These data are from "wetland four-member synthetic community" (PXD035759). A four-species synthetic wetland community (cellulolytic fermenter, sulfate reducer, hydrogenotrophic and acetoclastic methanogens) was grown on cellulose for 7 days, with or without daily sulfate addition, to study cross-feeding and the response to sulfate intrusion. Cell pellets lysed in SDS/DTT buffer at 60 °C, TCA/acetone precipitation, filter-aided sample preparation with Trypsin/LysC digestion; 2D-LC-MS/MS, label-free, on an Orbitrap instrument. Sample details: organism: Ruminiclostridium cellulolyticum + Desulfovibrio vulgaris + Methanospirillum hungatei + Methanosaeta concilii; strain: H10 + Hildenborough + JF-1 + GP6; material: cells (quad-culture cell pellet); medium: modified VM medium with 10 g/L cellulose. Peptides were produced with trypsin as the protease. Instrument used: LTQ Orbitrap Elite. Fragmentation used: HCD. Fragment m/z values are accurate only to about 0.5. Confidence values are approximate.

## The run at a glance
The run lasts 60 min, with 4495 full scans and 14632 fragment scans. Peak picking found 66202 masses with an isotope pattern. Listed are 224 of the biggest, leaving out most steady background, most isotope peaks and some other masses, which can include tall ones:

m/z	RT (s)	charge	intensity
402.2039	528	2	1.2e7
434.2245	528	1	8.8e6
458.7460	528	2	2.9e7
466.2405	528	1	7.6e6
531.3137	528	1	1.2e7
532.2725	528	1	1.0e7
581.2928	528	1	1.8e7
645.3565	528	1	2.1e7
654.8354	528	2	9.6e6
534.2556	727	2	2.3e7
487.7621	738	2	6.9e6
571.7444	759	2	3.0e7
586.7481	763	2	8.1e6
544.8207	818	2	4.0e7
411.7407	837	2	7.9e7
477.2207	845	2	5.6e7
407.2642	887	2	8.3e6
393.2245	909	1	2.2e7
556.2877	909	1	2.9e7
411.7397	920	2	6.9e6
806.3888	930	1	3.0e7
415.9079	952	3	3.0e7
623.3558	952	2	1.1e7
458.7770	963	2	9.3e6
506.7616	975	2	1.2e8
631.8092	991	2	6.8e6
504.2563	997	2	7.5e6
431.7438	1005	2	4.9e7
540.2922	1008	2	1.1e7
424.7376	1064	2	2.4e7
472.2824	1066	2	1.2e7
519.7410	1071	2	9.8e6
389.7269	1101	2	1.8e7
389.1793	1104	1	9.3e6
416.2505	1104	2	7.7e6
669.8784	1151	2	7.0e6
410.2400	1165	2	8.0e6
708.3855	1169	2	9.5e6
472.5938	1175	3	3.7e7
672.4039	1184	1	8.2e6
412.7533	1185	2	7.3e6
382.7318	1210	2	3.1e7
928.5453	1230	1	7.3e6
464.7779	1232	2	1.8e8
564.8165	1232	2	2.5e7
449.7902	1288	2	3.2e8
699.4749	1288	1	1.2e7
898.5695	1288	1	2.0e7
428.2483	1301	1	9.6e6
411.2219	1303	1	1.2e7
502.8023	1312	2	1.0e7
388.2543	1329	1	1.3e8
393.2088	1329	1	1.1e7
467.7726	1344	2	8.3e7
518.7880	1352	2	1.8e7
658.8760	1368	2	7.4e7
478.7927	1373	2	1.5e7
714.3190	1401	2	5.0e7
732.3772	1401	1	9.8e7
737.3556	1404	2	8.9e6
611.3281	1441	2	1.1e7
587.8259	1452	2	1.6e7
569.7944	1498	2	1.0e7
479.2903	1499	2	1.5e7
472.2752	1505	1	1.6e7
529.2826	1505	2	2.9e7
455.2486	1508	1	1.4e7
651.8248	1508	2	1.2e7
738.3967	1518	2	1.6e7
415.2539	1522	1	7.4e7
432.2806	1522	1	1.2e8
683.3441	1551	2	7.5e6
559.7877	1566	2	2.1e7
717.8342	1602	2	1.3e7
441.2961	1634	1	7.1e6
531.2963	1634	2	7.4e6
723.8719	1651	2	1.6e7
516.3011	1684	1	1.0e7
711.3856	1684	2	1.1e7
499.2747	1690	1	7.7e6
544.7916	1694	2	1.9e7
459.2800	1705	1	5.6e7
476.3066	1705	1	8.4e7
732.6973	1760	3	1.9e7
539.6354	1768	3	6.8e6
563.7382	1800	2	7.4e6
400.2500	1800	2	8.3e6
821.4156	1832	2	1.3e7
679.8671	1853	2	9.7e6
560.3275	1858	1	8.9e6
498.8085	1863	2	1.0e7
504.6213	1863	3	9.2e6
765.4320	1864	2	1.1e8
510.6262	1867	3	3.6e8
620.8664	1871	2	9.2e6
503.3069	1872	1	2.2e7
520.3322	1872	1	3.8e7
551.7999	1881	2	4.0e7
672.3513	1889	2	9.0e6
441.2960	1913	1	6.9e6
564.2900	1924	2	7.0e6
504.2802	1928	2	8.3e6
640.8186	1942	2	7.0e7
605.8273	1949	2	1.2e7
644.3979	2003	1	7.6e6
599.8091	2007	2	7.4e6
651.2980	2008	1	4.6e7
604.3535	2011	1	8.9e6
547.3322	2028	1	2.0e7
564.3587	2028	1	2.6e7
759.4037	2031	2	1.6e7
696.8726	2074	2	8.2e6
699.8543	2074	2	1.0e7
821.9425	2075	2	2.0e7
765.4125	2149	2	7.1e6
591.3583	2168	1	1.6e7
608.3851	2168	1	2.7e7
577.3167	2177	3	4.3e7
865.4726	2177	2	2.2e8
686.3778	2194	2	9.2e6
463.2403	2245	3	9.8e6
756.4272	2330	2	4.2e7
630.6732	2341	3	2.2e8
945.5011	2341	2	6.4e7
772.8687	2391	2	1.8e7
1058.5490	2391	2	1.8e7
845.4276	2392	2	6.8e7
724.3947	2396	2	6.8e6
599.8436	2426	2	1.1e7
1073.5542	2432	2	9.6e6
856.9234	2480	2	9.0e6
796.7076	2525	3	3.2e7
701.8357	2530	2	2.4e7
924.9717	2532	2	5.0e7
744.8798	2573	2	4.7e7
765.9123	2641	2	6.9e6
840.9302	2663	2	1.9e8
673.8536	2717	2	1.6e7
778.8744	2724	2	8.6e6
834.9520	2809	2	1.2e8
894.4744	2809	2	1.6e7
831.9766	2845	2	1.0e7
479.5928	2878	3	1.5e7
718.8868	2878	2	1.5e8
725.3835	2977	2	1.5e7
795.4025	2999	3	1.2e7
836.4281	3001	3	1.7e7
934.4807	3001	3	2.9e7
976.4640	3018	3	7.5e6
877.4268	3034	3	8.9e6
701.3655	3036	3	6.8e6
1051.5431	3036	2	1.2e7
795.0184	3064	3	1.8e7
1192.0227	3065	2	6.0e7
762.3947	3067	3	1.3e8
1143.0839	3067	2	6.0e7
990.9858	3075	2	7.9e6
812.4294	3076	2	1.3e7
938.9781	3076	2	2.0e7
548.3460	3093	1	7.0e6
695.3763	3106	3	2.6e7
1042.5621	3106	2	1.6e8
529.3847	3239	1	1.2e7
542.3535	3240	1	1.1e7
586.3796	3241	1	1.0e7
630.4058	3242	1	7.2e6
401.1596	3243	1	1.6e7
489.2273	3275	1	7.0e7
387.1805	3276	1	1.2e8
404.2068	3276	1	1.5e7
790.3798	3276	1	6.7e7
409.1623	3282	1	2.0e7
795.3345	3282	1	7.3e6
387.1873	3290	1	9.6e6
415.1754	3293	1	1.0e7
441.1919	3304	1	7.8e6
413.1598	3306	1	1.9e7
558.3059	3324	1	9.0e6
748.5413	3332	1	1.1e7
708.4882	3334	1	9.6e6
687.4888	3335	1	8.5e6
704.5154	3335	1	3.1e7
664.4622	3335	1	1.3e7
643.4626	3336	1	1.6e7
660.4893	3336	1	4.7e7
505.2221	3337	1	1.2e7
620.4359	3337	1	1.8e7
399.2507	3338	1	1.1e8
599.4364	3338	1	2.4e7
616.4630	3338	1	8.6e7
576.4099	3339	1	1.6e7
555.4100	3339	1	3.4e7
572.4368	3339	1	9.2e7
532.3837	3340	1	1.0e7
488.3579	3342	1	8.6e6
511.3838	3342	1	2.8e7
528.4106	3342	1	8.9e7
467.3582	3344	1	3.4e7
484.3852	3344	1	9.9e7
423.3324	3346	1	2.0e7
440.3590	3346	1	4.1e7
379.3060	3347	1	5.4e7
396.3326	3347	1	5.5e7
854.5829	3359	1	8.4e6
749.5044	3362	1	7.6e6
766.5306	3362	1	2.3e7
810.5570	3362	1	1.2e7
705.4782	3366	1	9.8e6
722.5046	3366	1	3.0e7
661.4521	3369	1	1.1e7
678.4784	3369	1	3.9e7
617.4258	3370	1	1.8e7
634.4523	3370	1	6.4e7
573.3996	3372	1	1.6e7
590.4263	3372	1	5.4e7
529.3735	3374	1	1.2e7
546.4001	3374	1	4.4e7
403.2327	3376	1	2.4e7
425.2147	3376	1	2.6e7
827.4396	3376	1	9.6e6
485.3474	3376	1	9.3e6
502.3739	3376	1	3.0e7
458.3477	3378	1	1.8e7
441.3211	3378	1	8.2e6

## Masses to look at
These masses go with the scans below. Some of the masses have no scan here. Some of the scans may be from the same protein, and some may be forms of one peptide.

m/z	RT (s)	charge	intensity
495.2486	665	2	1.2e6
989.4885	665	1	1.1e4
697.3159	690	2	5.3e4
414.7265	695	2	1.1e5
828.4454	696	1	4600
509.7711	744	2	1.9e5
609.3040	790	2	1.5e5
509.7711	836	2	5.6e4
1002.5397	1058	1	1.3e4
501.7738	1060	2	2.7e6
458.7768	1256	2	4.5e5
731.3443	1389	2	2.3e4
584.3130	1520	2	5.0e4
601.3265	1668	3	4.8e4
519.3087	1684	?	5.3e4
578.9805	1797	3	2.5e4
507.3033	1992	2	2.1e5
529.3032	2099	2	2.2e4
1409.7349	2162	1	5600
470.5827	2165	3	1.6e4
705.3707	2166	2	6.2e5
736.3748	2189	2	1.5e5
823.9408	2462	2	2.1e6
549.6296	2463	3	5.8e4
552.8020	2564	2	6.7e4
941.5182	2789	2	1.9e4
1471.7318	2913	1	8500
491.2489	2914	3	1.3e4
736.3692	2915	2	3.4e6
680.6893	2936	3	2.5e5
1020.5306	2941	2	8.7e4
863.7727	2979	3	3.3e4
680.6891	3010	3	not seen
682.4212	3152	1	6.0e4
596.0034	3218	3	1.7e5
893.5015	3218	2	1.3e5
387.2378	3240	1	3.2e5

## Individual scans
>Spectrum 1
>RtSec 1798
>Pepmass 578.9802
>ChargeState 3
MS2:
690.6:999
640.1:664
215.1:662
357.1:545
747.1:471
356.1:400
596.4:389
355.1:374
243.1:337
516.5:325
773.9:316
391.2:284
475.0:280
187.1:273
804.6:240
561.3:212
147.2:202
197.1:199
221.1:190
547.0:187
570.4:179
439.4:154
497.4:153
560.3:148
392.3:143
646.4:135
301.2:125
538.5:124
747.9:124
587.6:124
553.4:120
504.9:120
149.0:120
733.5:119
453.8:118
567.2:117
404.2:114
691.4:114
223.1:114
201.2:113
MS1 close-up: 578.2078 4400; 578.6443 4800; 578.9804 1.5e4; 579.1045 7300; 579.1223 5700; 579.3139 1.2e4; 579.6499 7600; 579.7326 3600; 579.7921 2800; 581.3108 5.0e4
Interpretation: EIITSSNDAATLKPFK (confidence 99%)
Peak identities:
147.2,y1
391.2,y3
733.5,y6
804.6,y7
596.4,y11^2+
640.1,y12^2+
690.6,y13^2+
747.1,y14^2+
243.1,b2
356.1,b3
215.1,a2

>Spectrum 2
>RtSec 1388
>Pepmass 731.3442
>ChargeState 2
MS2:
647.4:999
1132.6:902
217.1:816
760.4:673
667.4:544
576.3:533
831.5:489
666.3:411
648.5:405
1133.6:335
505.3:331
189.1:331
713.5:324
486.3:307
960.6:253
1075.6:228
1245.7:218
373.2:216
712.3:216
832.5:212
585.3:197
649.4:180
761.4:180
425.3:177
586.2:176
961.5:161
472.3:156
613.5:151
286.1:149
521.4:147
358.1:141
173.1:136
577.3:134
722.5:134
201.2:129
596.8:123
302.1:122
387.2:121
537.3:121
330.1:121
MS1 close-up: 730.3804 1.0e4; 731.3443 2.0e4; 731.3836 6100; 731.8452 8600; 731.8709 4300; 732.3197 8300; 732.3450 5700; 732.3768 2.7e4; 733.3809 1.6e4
Interpretation: SEIGDEALAANTRD (confidence 99%)
Peak identities:
505.3,y4
576.3,y5
647.4,y6
760.4,y7
831.5,y8
960.6,y9
1075.6,y10
1132.6,y11
1245.7,y12
217.1,b2
330.1,b3
387.2,b4
373.2,y3-H2O
189.1,a2
722.5,prec-H2O^2+
577.3,y5 M+1
648.5,y6 M+1
761.4,y7 M+1
832.5,y8 M+1
961.5,y9 M+1
1133.6,y11 M+1

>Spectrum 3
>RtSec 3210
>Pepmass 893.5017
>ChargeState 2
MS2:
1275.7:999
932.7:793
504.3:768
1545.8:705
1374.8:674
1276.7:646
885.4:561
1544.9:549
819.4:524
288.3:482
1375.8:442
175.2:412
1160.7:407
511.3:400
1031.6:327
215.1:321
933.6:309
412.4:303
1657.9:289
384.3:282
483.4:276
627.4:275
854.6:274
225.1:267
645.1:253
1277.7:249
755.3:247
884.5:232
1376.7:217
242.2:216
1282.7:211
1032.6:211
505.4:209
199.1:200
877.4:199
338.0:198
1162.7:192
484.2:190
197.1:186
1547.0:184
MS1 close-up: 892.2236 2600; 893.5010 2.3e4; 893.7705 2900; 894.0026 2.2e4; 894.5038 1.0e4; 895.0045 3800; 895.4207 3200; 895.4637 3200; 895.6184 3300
Interpretation: KLGLVDEVISLDSELR (confidence 99%)
Peak identities:
175.2,y1
288.3,y2
504.3,y4
819.4,y7
932.7,y8
1031.6,y9
1160.7,y10
1275.7,y11
1374.8,y12
1544.9,y14
1657.9,y15
242.2,b2
412.4,b4
511.3,b5
755.3,b7
854.6,b8
1282.7,b12
384.3,a4
483.4,a5
884.5,prec-H2O^2+
885.4,prec-NH3^2+
505.4,y4 M+1
933.6,y8 M+1
1032.6,y9 M+1
1276.7,y11 M+1
1375.8,y12 M+1

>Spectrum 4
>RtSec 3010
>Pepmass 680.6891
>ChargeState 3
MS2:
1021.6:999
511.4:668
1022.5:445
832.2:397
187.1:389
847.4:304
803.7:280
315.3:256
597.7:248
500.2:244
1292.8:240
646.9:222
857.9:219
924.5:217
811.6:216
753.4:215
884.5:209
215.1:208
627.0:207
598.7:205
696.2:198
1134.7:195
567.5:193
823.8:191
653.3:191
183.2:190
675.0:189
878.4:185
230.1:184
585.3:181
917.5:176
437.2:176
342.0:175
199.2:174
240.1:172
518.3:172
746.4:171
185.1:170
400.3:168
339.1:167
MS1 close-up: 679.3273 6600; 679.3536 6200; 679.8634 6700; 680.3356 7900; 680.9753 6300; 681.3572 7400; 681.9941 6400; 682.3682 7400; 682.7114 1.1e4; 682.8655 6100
Interpretation: ETFGTLVSALPIEDEKYK (confidence 99%)
Peak identities:
567.5,y4
342.0,y5^2+
811.6,y6
924.5,y7
1021.6,y8
511.4,y8^2+
1134.7,y9
1292.8,y11
646.9,y11^2+
803.7,y14^2+
832.2,y15^2+
518.3,b5-H2O
675.0,prec-H2O^3+
1022.5,y8 M+1

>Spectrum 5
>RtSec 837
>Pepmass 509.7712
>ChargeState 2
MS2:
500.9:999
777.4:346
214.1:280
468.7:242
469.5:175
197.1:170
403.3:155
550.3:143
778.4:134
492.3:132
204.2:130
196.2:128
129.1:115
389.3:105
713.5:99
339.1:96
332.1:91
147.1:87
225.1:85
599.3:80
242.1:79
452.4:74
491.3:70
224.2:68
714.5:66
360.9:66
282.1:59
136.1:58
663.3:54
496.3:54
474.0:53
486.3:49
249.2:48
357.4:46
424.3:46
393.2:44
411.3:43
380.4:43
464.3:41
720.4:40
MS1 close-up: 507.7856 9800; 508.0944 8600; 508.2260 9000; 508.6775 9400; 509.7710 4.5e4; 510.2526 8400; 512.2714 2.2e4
Interpretation: QIGGLM(ox)AQGK (confidence 99%)
Peak identities:
147.1,y1
204.2,y2
332.1,y3
403.3,y4
550.3,y5
663.3,y6
720.4,y7
360.9,y7^2+
777.4,y8
389.3,y8^2+
242.1,b2
469.5,b5
129.1,y1-H2O
224.2,b2-H2O
225.1,b2-NH3
282.1,b3-NH3
339.1,b4-NH3
452.4,b5-NH3
599.3,b6-NH3
214.1,a2
500.9,prec-H2O^2+
778.4,y8 M+1

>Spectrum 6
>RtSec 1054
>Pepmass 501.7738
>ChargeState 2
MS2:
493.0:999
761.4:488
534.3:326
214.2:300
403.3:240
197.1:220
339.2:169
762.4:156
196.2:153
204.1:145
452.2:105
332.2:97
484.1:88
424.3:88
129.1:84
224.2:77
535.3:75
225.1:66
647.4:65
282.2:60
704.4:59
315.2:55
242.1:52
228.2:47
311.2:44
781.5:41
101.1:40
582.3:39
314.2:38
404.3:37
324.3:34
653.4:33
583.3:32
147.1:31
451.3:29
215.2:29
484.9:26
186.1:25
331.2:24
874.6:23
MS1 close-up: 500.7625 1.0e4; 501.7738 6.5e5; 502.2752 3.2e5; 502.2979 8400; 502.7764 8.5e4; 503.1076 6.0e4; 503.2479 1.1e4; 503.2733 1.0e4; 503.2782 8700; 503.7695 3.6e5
Relative to scan 5, this peptide measures about 15.99 Da lighter. The peaks in common include scan 5's b2, y1, y2, y3 and y4. Moved by the same mass: that scan's y5 to 534.3, y6 to 647.4, y7 to 704.4, y8 to 761.4.
Interpretation: QIGGLMAQGK (confidence 99%)
Peak identities:
147.1,y1
204.1,y2
332.2,y3
403.3,y4
534.3,y5
647.4,y6
324.3,y6^2+
704.4,y7
761.4,y8
874.6,y9
242.1,b2
129.1,y1-H2O
186.1,y2-H2O
314.2,y3-H2O
315.2,y3-NH3
224.2,b2-H2O
282.2,b3-NH3
339.2,b4-NH3
451.3,b5-H2O
452.2,b5-NH3
582.3,b6-H2O
653.4,b7-H2O
781.5,b8-H2O
101.1,a1
214.2,a2
493.0,prec-H2O^2+
404.3,y4 M+1
535.3,y5 M+1
762.4,y8 M+1

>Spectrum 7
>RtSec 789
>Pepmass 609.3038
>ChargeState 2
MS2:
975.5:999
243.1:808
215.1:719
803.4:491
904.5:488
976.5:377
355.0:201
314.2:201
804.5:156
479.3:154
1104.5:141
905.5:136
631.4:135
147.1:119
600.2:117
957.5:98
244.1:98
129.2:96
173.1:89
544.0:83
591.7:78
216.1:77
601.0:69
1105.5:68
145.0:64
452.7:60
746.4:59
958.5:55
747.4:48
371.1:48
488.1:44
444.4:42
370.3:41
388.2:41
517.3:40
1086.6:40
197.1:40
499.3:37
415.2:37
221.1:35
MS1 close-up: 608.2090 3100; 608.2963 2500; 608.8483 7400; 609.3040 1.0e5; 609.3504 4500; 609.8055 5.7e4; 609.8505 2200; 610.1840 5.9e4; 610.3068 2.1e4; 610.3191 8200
Interpretation: LEATGDNEQIK (confidence 99%)
Peak identities:
147.1,y1
388.2,y3
517.3,y4
631.4,y5
746.4,y6
803.4,y7
904.5,y8
452.7,y8^2+
975.5,y9
1104.5,y10
243.1,b2
314.2,b3
415.2,b4
129.2,y1-H2O
370.3,y3-H2O
499.3,y4-H2O
957.5,y9-H2O
479.3,y9-H2O^2+
1086.6,y10-H2O
544.0,y10-H2O^2+
215.1,a2
600.2,prec-H2O^2+
804.5,y7 M+1
905.5,y8 M+1
976.5,y9 M+1
1105.5,y10 M+1

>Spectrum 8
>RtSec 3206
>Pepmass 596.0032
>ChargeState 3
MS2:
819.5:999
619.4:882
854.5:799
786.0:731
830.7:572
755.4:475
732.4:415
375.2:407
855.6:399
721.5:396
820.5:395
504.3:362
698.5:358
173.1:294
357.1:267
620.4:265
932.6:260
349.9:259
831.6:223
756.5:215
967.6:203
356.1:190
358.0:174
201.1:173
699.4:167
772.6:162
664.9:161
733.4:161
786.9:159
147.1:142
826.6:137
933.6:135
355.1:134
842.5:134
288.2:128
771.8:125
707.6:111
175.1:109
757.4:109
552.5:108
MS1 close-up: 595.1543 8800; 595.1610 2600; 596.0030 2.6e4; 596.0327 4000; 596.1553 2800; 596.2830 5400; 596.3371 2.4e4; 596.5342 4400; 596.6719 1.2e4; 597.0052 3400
The same neutral mass as scan 3, at another charge and at about the same time. Recurring here: that scan's b7, b8, y1, y2, y4, y7 and y8.
Interpretation: KLGLVDEVISLDSELR (confidence 99%)
Peak identities:
175.1,y1
288.2,y2
504.3,y4
619.4,y5
732.4,y6
819.5,y7
932.6,y8
755.4,b7
854.5,b8
967.6,b9
620.4,y5 M+1
733.4,y6 M+1
756.5,b7 M+1
820.5,y7 M+1
855.6,b8 M+1
933.6,y8 M+1

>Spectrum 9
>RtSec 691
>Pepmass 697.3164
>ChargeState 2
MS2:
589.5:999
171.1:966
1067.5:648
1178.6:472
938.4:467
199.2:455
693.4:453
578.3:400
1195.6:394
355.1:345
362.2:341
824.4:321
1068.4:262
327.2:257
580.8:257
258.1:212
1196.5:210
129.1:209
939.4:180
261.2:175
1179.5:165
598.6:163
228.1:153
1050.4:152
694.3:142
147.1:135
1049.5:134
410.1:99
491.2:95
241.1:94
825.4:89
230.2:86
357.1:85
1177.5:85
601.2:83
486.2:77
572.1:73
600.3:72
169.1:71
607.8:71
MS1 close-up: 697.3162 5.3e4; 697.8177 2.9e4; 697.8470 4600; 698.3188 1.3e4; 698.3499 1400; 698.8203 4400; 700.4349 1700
Interpretation: unknown

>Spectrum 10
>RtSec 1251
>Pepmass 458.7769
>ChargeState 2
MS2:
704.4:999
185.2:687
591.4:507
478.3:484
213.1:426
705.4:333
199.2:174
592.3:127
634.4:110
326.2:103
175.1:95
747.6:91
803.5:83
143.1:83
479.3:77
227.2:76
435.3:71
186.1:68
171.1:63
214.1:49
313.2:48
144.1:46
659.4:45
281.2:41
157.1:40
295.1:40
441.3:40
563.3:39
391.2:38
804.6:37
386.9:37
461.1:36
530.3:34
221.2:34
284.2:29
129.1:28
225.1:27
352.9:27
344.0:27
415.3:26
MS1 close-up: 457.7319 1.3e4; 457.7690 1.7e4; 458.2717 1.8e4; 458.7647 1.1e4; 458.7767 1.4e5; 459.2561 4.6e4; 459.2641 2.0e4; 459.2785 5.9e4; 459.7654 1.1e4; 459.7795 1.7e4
Interpretation: LVIISSER (confidence 99%)
Peak identities:
175.1,y1
391.2,y3
478.3,y4
591.4,y5
704.4,y6
352.9,y6^2+
803.5,y7
213.1,b2
326.2,b3
157.1,y1-H2O
185.2,a2
479.3,y4 M+1
592.3,y5 M+1
705.4,y6 M+1
804.6,y7 M+1

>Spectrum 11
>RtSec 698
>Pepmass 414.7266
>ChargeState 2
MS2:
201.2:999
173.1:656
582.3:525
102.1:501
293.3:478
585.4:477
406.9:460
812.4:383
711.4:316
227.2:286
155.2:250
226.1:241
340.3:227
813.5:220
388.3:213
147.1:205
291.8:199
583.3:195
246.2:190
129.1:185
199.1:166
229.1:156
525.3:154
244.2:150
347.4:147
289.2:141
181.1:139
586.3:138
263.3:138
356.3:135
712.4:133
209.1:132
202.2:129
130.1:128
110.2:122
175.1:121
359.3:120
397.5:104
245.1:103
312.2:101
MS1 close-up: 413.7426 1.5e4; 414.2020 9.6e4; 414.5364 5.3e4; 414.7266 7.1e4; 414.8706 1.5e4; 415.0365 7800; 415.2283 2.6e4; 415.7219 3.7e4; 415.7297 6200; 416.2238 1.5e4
Interpretation: ENPEIVK (confidence 98%)
Peak identities:
147.1,y1
246.2,y2
359.3,y3
585.4,y5
293.3,y5^2+
244.2,b2
129.1,y1-H2O
226.1,b2-H2O
227.2,b2-NH3
102.1,a1
586.3,y5 M+1

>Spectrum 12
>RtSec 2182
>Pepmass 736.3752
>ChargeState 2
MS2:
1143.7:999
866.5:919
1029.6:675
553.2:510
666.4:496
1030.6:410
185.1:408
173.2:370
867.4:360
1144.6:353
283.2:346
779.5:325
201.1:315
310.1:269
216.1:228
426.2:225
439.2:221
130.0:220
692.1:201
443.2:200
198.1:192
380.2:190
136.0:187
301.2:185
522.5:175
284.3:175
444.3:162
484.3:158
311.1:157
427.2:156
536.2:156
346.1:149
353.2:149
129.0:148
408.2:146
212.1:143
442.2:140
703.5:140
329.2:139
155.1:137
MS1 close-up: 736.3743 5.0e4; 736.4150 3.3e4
Interpretation: AGSINYSLINEYK (confidence 99%)
Peak identities:
310.1,y2
439.2,y3
553.2,y4
666.4,y5
779.5,y6
866.5,y7
1029.6,y8
1143.7,y9
129.0,b2
216.1,b3
329.2,b4
443.2,b5
130.0,y1-NH3
536.2,y4-NH3
692.1,y12-H2O^2+
198.1,b3-H2O
426.2,b5-NH3
301.2,a4
136.0,Y immonium
867.4,y7 M+1
1030.6,y8 M+1
1144.6,y9 M+1

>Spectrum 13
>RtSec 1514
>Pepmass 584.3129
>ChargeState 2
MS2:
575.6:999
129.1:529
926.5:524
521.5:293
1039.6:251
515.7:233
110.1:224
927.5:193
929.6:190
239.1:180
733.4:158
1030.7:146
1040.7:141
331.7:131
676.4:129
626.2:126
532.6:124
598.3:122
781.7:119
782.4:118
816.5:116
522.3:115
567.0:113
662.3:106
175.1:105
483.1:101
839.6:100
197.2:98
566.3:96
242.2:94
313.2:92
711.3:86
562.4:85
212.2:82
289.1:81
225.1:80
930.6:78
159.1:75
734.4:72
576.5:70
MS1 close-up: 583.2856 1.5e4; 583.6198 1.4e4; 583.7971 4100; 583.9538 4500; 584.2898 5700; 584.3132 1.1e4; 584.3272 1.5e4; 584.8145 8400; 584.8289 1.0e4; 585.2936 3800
Interpretation: KLSQLEYMR (confidence 99%)
Peak identities:
175.1,y1
598.3,y4
711.3,y5
839.6,y6
926.5,y7
1039.6,y8
242.2,b2
289.1,y2-NH3
225.1,b2-NH3
575.6,prec-H2O^2+
927.5,y7 M+1
1040.7,y8 M+1

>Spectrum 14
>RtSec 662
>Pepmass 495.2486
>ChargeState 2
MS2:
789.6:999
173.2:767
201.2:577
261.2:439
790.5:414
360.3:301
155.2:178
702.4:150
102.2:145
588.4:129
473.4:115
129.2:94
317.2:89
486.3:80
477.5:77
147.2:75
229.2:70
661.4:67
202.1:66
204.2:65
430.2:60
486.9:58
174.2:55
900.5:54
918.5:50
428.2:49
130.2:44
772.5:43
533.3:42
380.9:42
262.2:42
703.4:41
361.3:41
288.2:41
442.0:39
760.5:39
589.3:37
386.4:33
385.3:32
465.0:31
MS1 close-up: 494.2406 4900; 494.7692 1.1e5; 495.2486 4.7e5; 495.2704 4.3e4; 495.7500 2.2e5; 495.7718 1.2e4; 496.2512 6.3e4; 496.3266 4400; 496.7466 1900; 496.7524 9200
Interpretation: AESNDIVGGK (confidence 99%)
Peak identities:
147.2,y1
204.2,y2
261.2,y3
360.3,y4
473.4,y5
588.4,y6
702.4,y7
789.6,y8
918.5,y9
201.2,b2
288.2,b3
129.2,y1-H2O
772.5,y8-NH3
900.5,y9-H2O
385.3,b4-NH3
173.2,a2
486.3,prec-H2O^2+
361.3,y4 M+1
589.3,y6 M+1
703.4,y7 M+1
790.5,y8 M+1

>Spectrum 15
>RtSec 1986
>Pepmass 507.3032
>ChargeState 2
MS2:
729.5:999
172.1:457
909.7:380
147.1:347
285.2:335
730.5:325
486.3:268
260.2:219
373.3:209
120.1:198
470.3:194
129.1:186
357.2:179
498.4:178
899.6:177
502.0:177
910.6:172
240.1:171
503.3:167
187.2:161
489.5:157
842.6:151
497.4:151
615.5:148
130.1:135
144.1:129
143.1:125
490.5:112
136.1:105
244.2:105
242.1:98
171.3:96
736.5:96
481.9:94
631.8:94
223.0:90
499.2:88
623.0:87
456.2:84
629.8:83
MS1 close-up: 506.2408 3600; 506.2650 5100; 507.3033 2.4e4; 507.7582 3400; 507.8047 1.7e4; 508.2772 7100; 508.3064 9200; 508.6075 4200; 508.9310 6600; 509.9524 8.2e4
Interpretation: NGINEILLK (confidence 99%)
Peak identities:
147.1,y1
260.2,y2
373.3,y3
486.3,y4
615.5,y5
729.5,y6
842.6,y7
899.6,y8
172.1,b2
285.2,b3
129.1,y1-H2O
242.1,y2-H2O
736.5,b7-H2O
144.1,a2
498.4,prec-H2O^2+
730.5,y6 M+1

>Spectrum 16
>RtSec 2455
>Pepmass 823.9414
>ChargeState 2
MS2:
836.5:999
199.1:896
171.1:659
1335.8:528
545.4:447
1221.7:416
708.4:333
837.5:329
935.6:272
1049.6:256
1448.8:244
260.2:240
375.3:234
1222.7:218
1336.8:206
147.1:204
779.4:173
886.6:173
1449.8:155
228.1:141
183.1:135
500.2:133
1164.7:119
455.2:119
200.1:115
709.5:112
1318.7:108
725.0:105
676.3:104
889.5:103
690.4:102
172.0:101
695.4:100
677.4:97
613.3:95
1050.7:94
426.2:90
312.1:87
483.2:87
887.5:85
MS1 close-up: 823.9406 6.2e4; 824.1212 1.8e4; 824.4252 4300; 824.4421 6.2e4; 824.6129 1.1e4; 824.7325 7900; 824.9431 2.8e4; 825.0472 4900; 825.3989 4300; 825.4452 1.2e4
Interpretation: VVINGDNVGAYGLDIK (confidence 99%)
Peak identities:
147.1,y1
260.2,y2
375.3,y3
545.4,y5
708.4,y6
779.4,y7
836.5,y8
935.6,y9
1049.6,y10
1164.7,y11
1221.7,y12
1335.8,y13
1448.8,y14
725.0,y14^2+
199.1,b2
312.1,b3
426.2,b4
483.2,b5
690.4,y6-H2O
1318.7,y13-NH3
695.4,b7-NH3
171.1,a2
709.5,y6 M+1
837.5,y8 M+1
1050.7,y10 M+1
1222.7,y12 M+1
1336.8,y13 M+1
1449.8,y14 M+1

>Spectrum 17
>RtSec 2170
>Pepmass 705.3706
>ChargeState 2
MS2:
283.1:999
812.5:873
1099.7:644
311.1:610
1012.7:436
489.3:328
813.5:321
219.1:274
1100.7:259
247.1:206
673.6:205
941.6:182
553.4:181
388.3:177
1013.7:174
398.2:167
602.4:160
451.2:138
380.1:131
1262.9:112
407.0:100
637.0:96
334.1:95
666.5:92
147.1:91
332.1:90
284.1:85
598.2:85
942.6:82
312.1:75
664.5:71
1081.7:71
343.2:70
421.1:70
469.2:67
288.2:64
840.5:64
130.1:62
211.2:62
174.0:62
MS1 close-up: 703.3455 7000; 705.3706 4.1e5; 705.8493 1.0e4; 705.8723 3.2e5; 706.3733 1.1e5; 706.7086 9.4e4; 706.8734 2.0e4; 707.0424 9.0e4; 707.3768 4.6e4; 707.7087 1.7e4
Interpretation: M(ox)YSAEPLITGAIK (confidence 99%)
Peak identities:
147.1,y1
388.3,y4
489.3,y5
602.4,y6
812.5,y8
407.0,y8^2+
941.6,y9
1012.7,y10
1099.7,y11
1262.9,y12
311.1,b2
398.2,b3
469.2,b4
598.2,b5
130.1,y1-NH3
1081.7,y11-H2O
380.1,b3-H2O
451.2,b4-H2O
283.1,a2
813.5,y8 M+1
942.6,y9 M+1
1013.7,y10 M+1
1100.7,y11 M+1

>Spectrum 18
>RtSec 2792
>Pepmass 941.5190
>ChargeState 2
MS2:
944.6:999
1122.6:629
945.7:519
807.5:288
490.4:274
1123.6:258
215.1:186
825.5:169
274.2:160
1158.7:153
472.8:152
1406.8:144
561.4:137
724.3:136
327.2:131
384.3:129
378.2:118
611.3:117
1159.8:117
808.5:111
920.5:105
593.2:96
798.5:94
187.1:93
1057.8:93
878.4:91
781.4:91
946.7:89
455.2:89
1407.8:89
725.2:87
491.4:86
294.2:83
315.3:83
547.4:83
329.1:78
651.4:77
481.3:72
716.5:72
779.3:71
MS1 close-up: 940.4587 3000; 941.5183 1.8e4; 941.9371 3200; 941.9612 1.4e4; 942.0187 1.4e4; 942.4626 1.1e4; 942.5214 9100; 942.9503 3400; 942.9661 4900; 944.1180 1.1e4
Interpretation: unidentified

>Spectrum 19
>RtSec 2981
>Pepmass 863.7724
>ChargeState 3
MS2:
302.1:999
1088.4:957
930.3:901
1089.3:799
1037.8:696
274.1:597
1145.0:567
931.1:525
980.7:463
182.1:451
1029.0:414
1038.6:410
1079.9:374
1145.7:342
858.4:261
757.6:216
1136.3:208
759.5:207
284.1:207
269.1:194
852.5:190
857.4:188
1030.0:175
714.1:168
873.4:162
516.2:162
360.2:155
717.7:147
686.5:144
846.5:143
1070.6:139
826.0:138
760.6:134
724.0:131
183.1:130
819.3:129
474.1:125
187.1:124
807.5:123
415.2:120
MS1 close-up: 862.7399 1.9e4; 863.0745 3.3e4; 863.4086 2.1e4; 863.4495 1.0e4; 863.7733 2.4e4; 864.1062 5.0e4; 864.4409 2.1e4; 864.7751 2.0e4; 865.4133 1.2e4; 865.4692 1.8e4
Interpretation: DWLTNTPLITTTDKAESNDIVGGK (confidence 90%)
Peak identities:
360.2,y4
717.7,y14^2+
930.3,y18^2+
980.7,y19^2+
1037.8,y20^2+
1088.4,y21^2+
1145.0,y22^2+
302.1,b2
415.2,b3
516.2,b4
187.1,y2-NH3
759.5,y15-H2O^2+
284.1,b2-H2O
274.1,a2

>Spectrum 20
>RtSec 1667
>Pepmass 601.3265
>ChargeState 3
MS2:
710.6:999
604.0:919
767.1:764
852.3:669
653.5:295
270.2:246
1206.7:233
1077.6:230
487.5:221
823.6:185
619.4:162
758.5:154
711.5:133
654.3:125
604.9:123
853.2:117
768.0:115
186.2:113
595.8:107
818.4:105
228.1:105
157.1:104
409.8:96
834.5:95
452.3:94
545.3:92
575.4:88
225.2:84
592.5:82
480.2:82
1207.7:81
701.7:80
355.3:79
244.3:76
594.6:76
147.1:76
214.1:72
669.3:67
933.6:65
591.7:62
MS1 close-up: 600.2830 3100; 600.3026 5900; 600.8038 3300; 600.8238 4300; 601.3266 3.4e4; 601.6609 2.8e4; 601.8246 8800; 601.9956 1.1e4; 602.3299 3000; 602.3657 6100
Interpretation: VGLLNVGSEDAKGNSTLK (confidence 99%)
Peak identities:
147.1,y1
619.4,y6
818.4,y8
409.8,y8^2+
933.6,y9
575.4,y11^2+
1206.7,y12
604.0,y12^2+
710.6,y14^2+
767.1,y15^2+
823.6,y16^2+
852.3,y17^2+
157.1,b2
270.2,b3
592.5,b12^2+
545.3,y5-NH3
480.2,b5-NH3
653.5,b7 or y13^2+
1207.7,y12 M+1

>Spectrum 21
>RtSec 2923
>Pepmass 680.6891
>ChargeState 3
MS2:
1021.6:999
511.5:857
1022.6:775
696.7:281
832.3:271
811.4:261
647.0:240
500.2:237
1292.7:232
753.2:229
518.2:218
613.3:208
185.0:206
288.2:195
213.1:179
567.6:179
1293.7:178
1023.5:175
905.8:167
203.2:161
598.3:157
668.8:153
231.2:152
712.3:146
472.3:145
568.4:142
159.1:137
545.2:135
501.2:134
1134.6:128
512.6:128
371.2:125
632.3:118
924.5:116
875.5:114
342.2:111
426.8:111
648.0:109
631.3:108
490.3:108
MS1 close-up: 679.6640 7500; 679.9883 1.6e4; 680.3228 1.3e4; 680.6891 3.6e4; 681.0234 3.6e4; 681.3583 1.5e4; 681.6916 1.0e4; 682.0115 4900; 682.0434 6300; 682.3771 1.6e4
Same precursor as scan 4. The peaks in common include scan 4's y6, y7, y8, y8^2+, y9, y11, y11^2+ and y15^2+.
Interpretation: ETFGTLVSALPIEDEKYK (confidence 99%)
Peak identities:
811.4,y6
924.5,y7
1021.6,y8
511.5,y8^2+
1134.6,y9
1292.7,y11
647.0,y11^2+
696.7,y12^2+
753.2,y13^2+
832.3,y15^2+
905.8,y16^2+
231.2,b2
213.1,b2-H2O
518.2,b5-H2O
631.3,b6-H2O
203.2,a2
1022.6,y8 M+1
1293.7,y11 M+1

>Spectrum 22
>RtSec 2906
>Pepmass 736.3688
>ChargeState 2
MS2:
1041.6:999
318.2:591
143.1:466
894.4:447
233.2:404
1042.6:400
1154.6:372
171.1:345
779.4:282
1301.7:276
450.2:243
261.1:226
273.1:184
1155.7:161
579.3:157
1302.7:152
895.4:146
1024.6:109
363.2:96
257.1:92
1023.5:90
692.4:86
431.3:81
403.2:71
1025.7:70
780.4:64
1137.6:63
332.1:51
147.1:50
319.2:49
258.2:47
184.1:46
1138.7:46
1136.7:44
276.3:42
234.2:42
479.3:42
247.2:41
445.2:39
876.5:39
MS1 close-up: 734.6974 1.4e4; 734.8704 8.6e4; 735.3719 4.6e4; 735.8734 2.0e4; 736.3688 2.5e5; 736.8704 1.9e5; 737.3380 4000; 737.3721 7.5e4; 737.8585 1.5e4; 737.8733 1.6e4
Interpretation: AVFLFDSLESSEK (confidence 99%)
Peak identities:
147.1,y1
276.3,y2
363.2,y3
450.2,y4
579.3,y5
692.4,y6
779.4,y7
894.4,y8
1041.6,y9
1154.6,y10
1301.7,y11
171.1,b2
318.2,b3
431.3,b4
780.4,b7
1023.5,y9-H2O
1136.7,y10-H2O
1137.6,y10-NH3
143.1,a2
403.2,a4
895.4,y8 M+1
1042.6,y9 M+1
1138.7,y10-NH3 M+1
1155.7,y10 M+1
1302.7,y11 M+1

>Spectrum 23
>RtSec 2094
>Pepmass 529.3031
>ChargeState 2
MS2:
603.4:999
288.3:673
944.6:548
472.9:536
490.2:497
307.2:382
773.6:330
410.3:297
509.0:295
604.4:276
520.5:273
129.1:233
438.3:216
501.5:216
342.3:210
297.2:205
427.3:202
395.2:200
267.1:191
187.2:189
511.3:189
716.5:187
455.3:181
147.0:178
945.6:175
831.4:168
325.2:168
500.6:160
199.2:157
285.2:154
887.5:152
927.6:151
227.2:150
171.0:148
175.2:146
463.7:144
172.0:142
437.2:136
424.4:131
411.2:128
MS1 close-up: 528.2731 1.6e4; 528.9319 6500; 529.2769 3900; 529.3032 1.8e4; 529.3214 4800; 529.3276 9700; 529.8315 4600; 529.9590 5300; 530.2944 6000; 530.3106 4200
Interpretation: LGNGILSDIR (confidence 99%)
Peak identities:
175.2,y1
288.3,y2
490.2,y4
603.4,y5
716.5,y6
773.6,y7
887.5,y8
944.6,y9
472.9,y9^2+
171.0,b2
285.2,b3
342.3,b4
455.3,b5
267.1,b3-H2O
325.2,b4-NH3
438.3,b5-NH3
520.5,prec-H2O^2+
604.4,y5 M+1
945.6,y9 M+1

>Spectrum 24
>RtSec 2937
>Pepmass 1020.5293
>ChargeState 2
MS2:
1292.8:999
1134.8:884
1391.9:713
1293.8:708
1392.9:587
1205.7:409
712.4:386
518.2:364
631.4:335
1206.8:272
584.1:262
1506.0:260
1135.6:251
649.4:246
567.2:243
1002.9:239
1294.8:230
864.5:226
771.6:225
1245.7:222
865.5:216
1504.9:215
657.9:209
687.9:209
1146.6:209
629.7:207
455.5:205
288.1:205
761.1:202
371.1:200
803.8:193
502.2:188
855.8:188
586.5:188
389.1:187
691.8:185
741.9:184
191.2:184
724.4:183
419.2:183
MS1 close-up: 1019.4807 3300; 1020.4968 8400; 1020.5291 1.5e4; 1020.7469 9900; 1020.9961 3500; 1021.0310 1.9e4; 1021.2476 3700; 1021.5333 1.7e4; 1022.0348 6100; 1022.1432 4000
Same neutral mass as scan 4, in a different charge state. Shared peaks include that scan's y9, y11 and y14^2+.
Interpretation: ETFGTLVSALPIEDEKYK (confidence 90%)
Peak identities:
1134.8,y9
1205.7,y10
1292.8,y11
1391.9,y12
1504.9,y13
803.8,y14^2+
649.4,b6
518.2,b5-H2O
631.4,b6-H2O
1135.6,y9 M+1
1206.8,y10 M+1
1293.8,y11 M+1
1392.9,y12 M+1

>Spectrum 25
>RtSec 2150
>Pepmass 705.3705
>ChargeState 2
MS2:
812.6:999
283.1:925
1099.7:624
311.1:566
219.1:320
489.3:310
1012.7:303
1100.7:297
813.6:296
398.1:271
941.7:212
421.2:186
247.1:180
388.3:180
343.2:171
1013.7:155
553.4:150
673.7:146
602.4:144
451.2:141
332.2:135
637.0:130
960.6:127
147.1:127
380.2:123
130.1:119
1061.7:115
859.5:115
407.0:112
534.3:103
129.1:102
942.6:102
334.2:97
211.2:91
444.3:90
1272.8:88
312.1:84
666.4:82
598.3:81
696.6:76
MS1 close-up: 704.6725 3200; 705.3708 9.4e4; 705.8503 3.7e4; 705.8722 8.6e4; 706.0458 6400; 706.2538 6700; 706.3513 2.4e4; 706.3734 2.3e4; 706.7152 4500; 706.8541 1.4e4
Same precursor as scan 17 and at about the same time. Shared peaks include scan 17's y4, y5, y6, y8, y8^2+, y9, y10 and y11.
Interpretation: M(ox)YSAEPLITGAIK (confidence 99%)
Peak identities:
147.1,y1
388.3,y4
489.3,y5
602.4,y6
812.6,y8
407.0,y8^2+
941.7,y9
1012.7,y10
1099.7,y11
311.1,b2
398.1,b3
598.3,b5
129.1,y1-H2O
130.1,y1-NH3
380.2,b3-H2O
451.2,b4-H2O
283.1,a2
696.6,prec-H2O^2+
813.6,y8 M+1
942.6,y9 M+1
1013.7,y10 M+1
1100.7,y11 M+1

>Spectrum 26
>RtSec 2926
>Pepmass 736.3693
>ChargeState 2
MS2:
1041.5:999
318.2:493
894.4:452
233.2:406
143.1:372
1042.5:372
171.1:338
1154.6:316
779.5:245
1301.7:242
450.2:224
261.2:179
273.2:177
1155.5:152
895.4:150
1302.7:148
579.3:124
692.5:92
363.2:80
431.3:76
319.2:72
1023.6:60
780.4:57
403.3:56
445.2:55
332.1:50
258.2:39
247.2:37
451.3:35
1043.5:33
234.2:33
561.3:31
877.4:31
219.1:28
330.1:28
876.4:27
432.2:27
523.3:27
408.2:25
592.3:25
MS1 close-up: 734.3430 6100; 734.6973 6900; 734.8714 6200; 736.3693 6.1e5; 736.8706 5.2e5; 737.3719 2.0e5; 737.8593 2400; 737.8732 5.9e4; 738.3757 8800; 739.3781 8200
The same precursor as scan 22 and at about the same time. Recurring here: scan 22's y4, y5, y6, y7, y8, y9, y10 and y11.
Interpretation: AVFLFDSLESSEK (confidence 99%)
Peak identities:
363.2,y3
450.2,y4
579.3,y5
692.5,y6
779.5,y7
894.4,y8
1041.5,y9
1154.6,y10
1301.7,y11
171.1,b2
318.2,b3
431.3,b4
780.4,b7
258.2,y2-H2O
561.3,y5-H2O
876.4,y8-H2O
877.4,y8-NH3
1023.6,y9-H2O
143.1,a2
403.3,a4
451.3,y4 M+1
895.4,y8 M+1
1042.5,y9 M+1
1155.5,y10 M+1
1302.7,y11 M+1

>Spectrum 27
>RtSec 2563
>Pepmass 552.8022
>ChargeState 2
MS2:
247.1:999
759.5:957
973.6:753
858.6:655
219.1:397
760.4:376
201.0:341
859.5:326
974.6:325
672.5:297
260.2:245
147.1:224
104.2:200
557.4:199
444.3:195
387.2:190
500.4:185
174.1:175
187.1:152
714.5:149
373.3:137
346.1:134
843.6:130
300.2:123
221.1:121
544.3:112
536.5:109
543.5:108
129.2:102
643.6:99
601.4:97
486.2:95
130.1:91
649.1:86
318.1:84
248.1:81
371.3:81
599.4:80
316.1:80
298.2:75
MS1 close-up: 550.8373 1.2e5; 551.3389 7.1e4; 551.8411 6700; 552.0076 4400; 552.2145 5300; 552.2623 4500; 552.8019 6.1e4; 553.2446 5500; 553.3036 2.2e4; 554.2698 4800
Interpretation: MDVSDIAILK (confidence 99%)
Peak identities:
147.1,y1
260.2,y2
373.3,y3
444.3,y4
557.4,y5
672.5,y6
759.5,y7
858.6,y8
973.6,y9
247.1,b2
346.1,b3
129.2,y1-H2O
371.3,y7-H2O^2+
219.1,a2
318.1,a3
760.4,y7 M+1
859.5,y8 M+1
974.6,y9 M+1

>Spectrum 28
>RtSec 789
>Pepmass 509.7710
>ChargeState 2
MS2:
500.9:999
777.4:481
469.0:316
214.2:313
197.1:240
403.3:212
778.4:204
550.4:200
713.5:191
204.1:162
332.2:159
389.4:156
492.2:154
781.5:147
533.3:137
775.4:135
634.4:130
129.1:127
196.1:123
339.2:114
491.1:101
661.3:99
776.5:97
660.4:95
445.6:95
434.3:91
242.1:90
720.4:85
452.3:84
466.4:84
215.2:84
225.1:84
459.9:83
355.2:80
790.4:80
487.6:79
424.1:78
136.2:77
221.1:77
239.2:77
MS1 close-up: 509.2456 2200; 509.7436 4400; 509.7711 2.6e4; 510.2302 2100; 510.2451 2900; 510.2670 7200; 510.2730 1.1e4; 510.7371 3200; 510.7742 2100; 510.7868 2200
The same precursor as scan 5. The peaks in common include scan 5's b2, y2, y3, y4, y5, y7, y8 and y8^2+.
Interpretation: QIGGLM(ox)AQGK (confidence 99%)
Peak identities:
204.1,y2
332.2,y3
403.3,y4
550.4,y5
720.4,y7
777.4,y8
389.4,y8^2+
242.1,b2
129.1,y1-H2O
533.3,y5-NH3
225.1,b2-NH3
339.2,b4-NH3
452.3,b5-NH3
214.2,a2
500.9,prec-H2O^2+
778.4,y8 M+1

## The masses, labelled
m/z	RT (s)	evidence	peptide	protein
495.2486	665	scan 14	AESNDIVGGK	Uncharacterized protein (B8I5A4)
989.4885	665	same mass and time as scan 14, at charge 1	AESNDIVGGK	Uncharacterized protein (B8I5A4)
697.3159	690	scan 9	unlabelled	-
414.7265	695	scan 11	ENPEIVK	Serine--tRNA ligase (B8I0E7)
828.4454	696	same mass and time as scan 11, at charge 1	ENPEIVK	Serine--tRNA ligase (B8I0E7)
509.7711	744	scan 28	QIGGLM(ox)AQGK	Serine--tRNA ligase (B8I0E7)
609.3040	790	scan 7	LEATGDNEQIK	Type IV pilus assembly protein PilO (B8I5K0)
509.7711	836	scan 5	QIGGLM(ox)AQGK	Serine--tRNA ligase (B8I0E7)
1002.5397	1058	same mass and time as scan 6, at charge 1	QIGGLMAQGK	Serine--tRNA ligase (B8I0E7)
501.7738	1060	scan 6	QIGGLMAQGK	Serine--tRNA ligase (B8I0E7)
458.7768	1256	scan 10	LVIISSER	Type IV pilus assembly protein PilO (B8I5K0)
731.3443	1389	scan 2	SEIGDEALAANTRD	Extracellular solute-binding protein family 1 (B8I0X9)
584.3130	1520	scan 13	KLSQLEYMR	atpC
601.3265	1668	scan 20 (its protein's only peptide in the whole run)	VGLLNVGSEDAKGNSTLK	plsX (rests on one peptide)
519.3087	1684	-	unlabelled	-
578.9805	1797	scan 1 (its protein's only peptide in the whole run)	EIITSSNDAATLKPFK	Beta-ketoacyl synthase (B8I8K0) (rests on one peptide)
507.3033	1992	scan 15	NGINEILLK	Extracellular solute-binding protein family 1 (B8I0X9)
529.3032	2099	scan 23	LGNGILSDIR	Type IV pilus assembly protein PilO (B8I5K0)
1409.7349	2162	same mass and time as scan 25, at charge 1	M(ox)YSAEPLITGAIK	Uncharacterized protein (B8I5A4)
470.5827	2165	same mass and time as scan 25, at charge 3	M(ox)YSAEPLITGAIK	Uncharacterized protein (B8I5A4)
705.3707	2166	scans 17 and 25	M(ox)YSAEPLITGAIK	Uncharacterized protein (B8I5A4)
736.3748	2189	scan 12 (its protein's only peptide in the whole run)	AGSINYSLINEYK	SAM dependent methyltransferase (B8I479) (rests on one peptide)
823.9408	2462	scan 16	VVINGDNVGAYGLDIK	Radical SAM domain protein (B8I9E7)
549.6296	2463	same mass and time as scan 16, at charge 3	VVINGDNVGAYGLDIK	Radical SAM domain protein (B8I9E7)
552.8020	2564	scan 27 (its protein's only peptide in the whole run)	MDVSDIAILK	RNA polymerase sigma factor (B8I5U3) (rests on one peptide)
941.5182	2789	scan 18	unlabelled	-
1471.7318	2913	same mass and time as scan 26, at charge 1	AVFLFDSLESSEK	Uncharacterized protein (B8I5A4)
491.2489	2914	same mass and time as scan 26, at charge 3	AVFLFDSLESSEK	Uncharacterized protein (B8I5A4)
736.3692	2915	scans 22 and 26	AVFLFDSLESSEK	Uncharacterized protein (B8I5A4)
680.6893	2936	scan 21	ETFGTLVSALPIEDEKYK	Radical SAM domain protein (B8I9E7)
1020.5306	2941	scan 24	ETFGTLVSALPIEDEKYK	Radical SAM domain protein (B8I9E7)
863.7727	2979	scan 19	DWLTNTPLITTTDKAESNDIVGGK	Uncharacterized protein (B8I5A4)
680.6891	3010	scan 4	ETFGTLVSALPIEDEKYK	Radical SAM domain protein (B8I9E7)
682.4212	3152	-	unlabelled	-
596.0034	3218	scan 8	KLGLVDEVISLDSELR	Serine--tRNA ligase (B8I0E7)
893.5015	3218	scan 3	KLGLVDEVISLDSELR	Serine--tRNA ligase (B8I0E7)
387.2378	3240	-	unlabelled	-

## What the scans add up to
- Scans 2 and 15: 2 peptides of Extracellular solute-binding protein family 1 (Ccel_3246, B8I0X9). These scans cover residues 115-123 and 142-155 of its 443 residues.
- Scans 3, 5, 6, 8, 11 and 28: 3 peptides of Serine--tRNA ligase (Ccel_3183, B8I0E7). These scans cover residues 9-15, 26-41 and 60-69 of its 425 residues.
- Scans 4, 16, 21 and 24: 2 peptides of Radical SAM domain protein (Ccel_1045, B8I9E7). These scans cover residues 178-211 of its 416 residues.
- Scans 7, 10 and 23: 3 peptides of Type IV pilus assembly protein PilO (Ccel_2406, B8I5K0). These scans cover residues 157-166, 198-208 and 412-419 of its 466 residues.
- Scans 14, 17, 19, 22, 25 and 26: 4 peptides of Uncharacterized protein (Ccel_0297, B8I5A4). These scans cover residues 160-172, 256-268 and 340-363 of its 475 residues.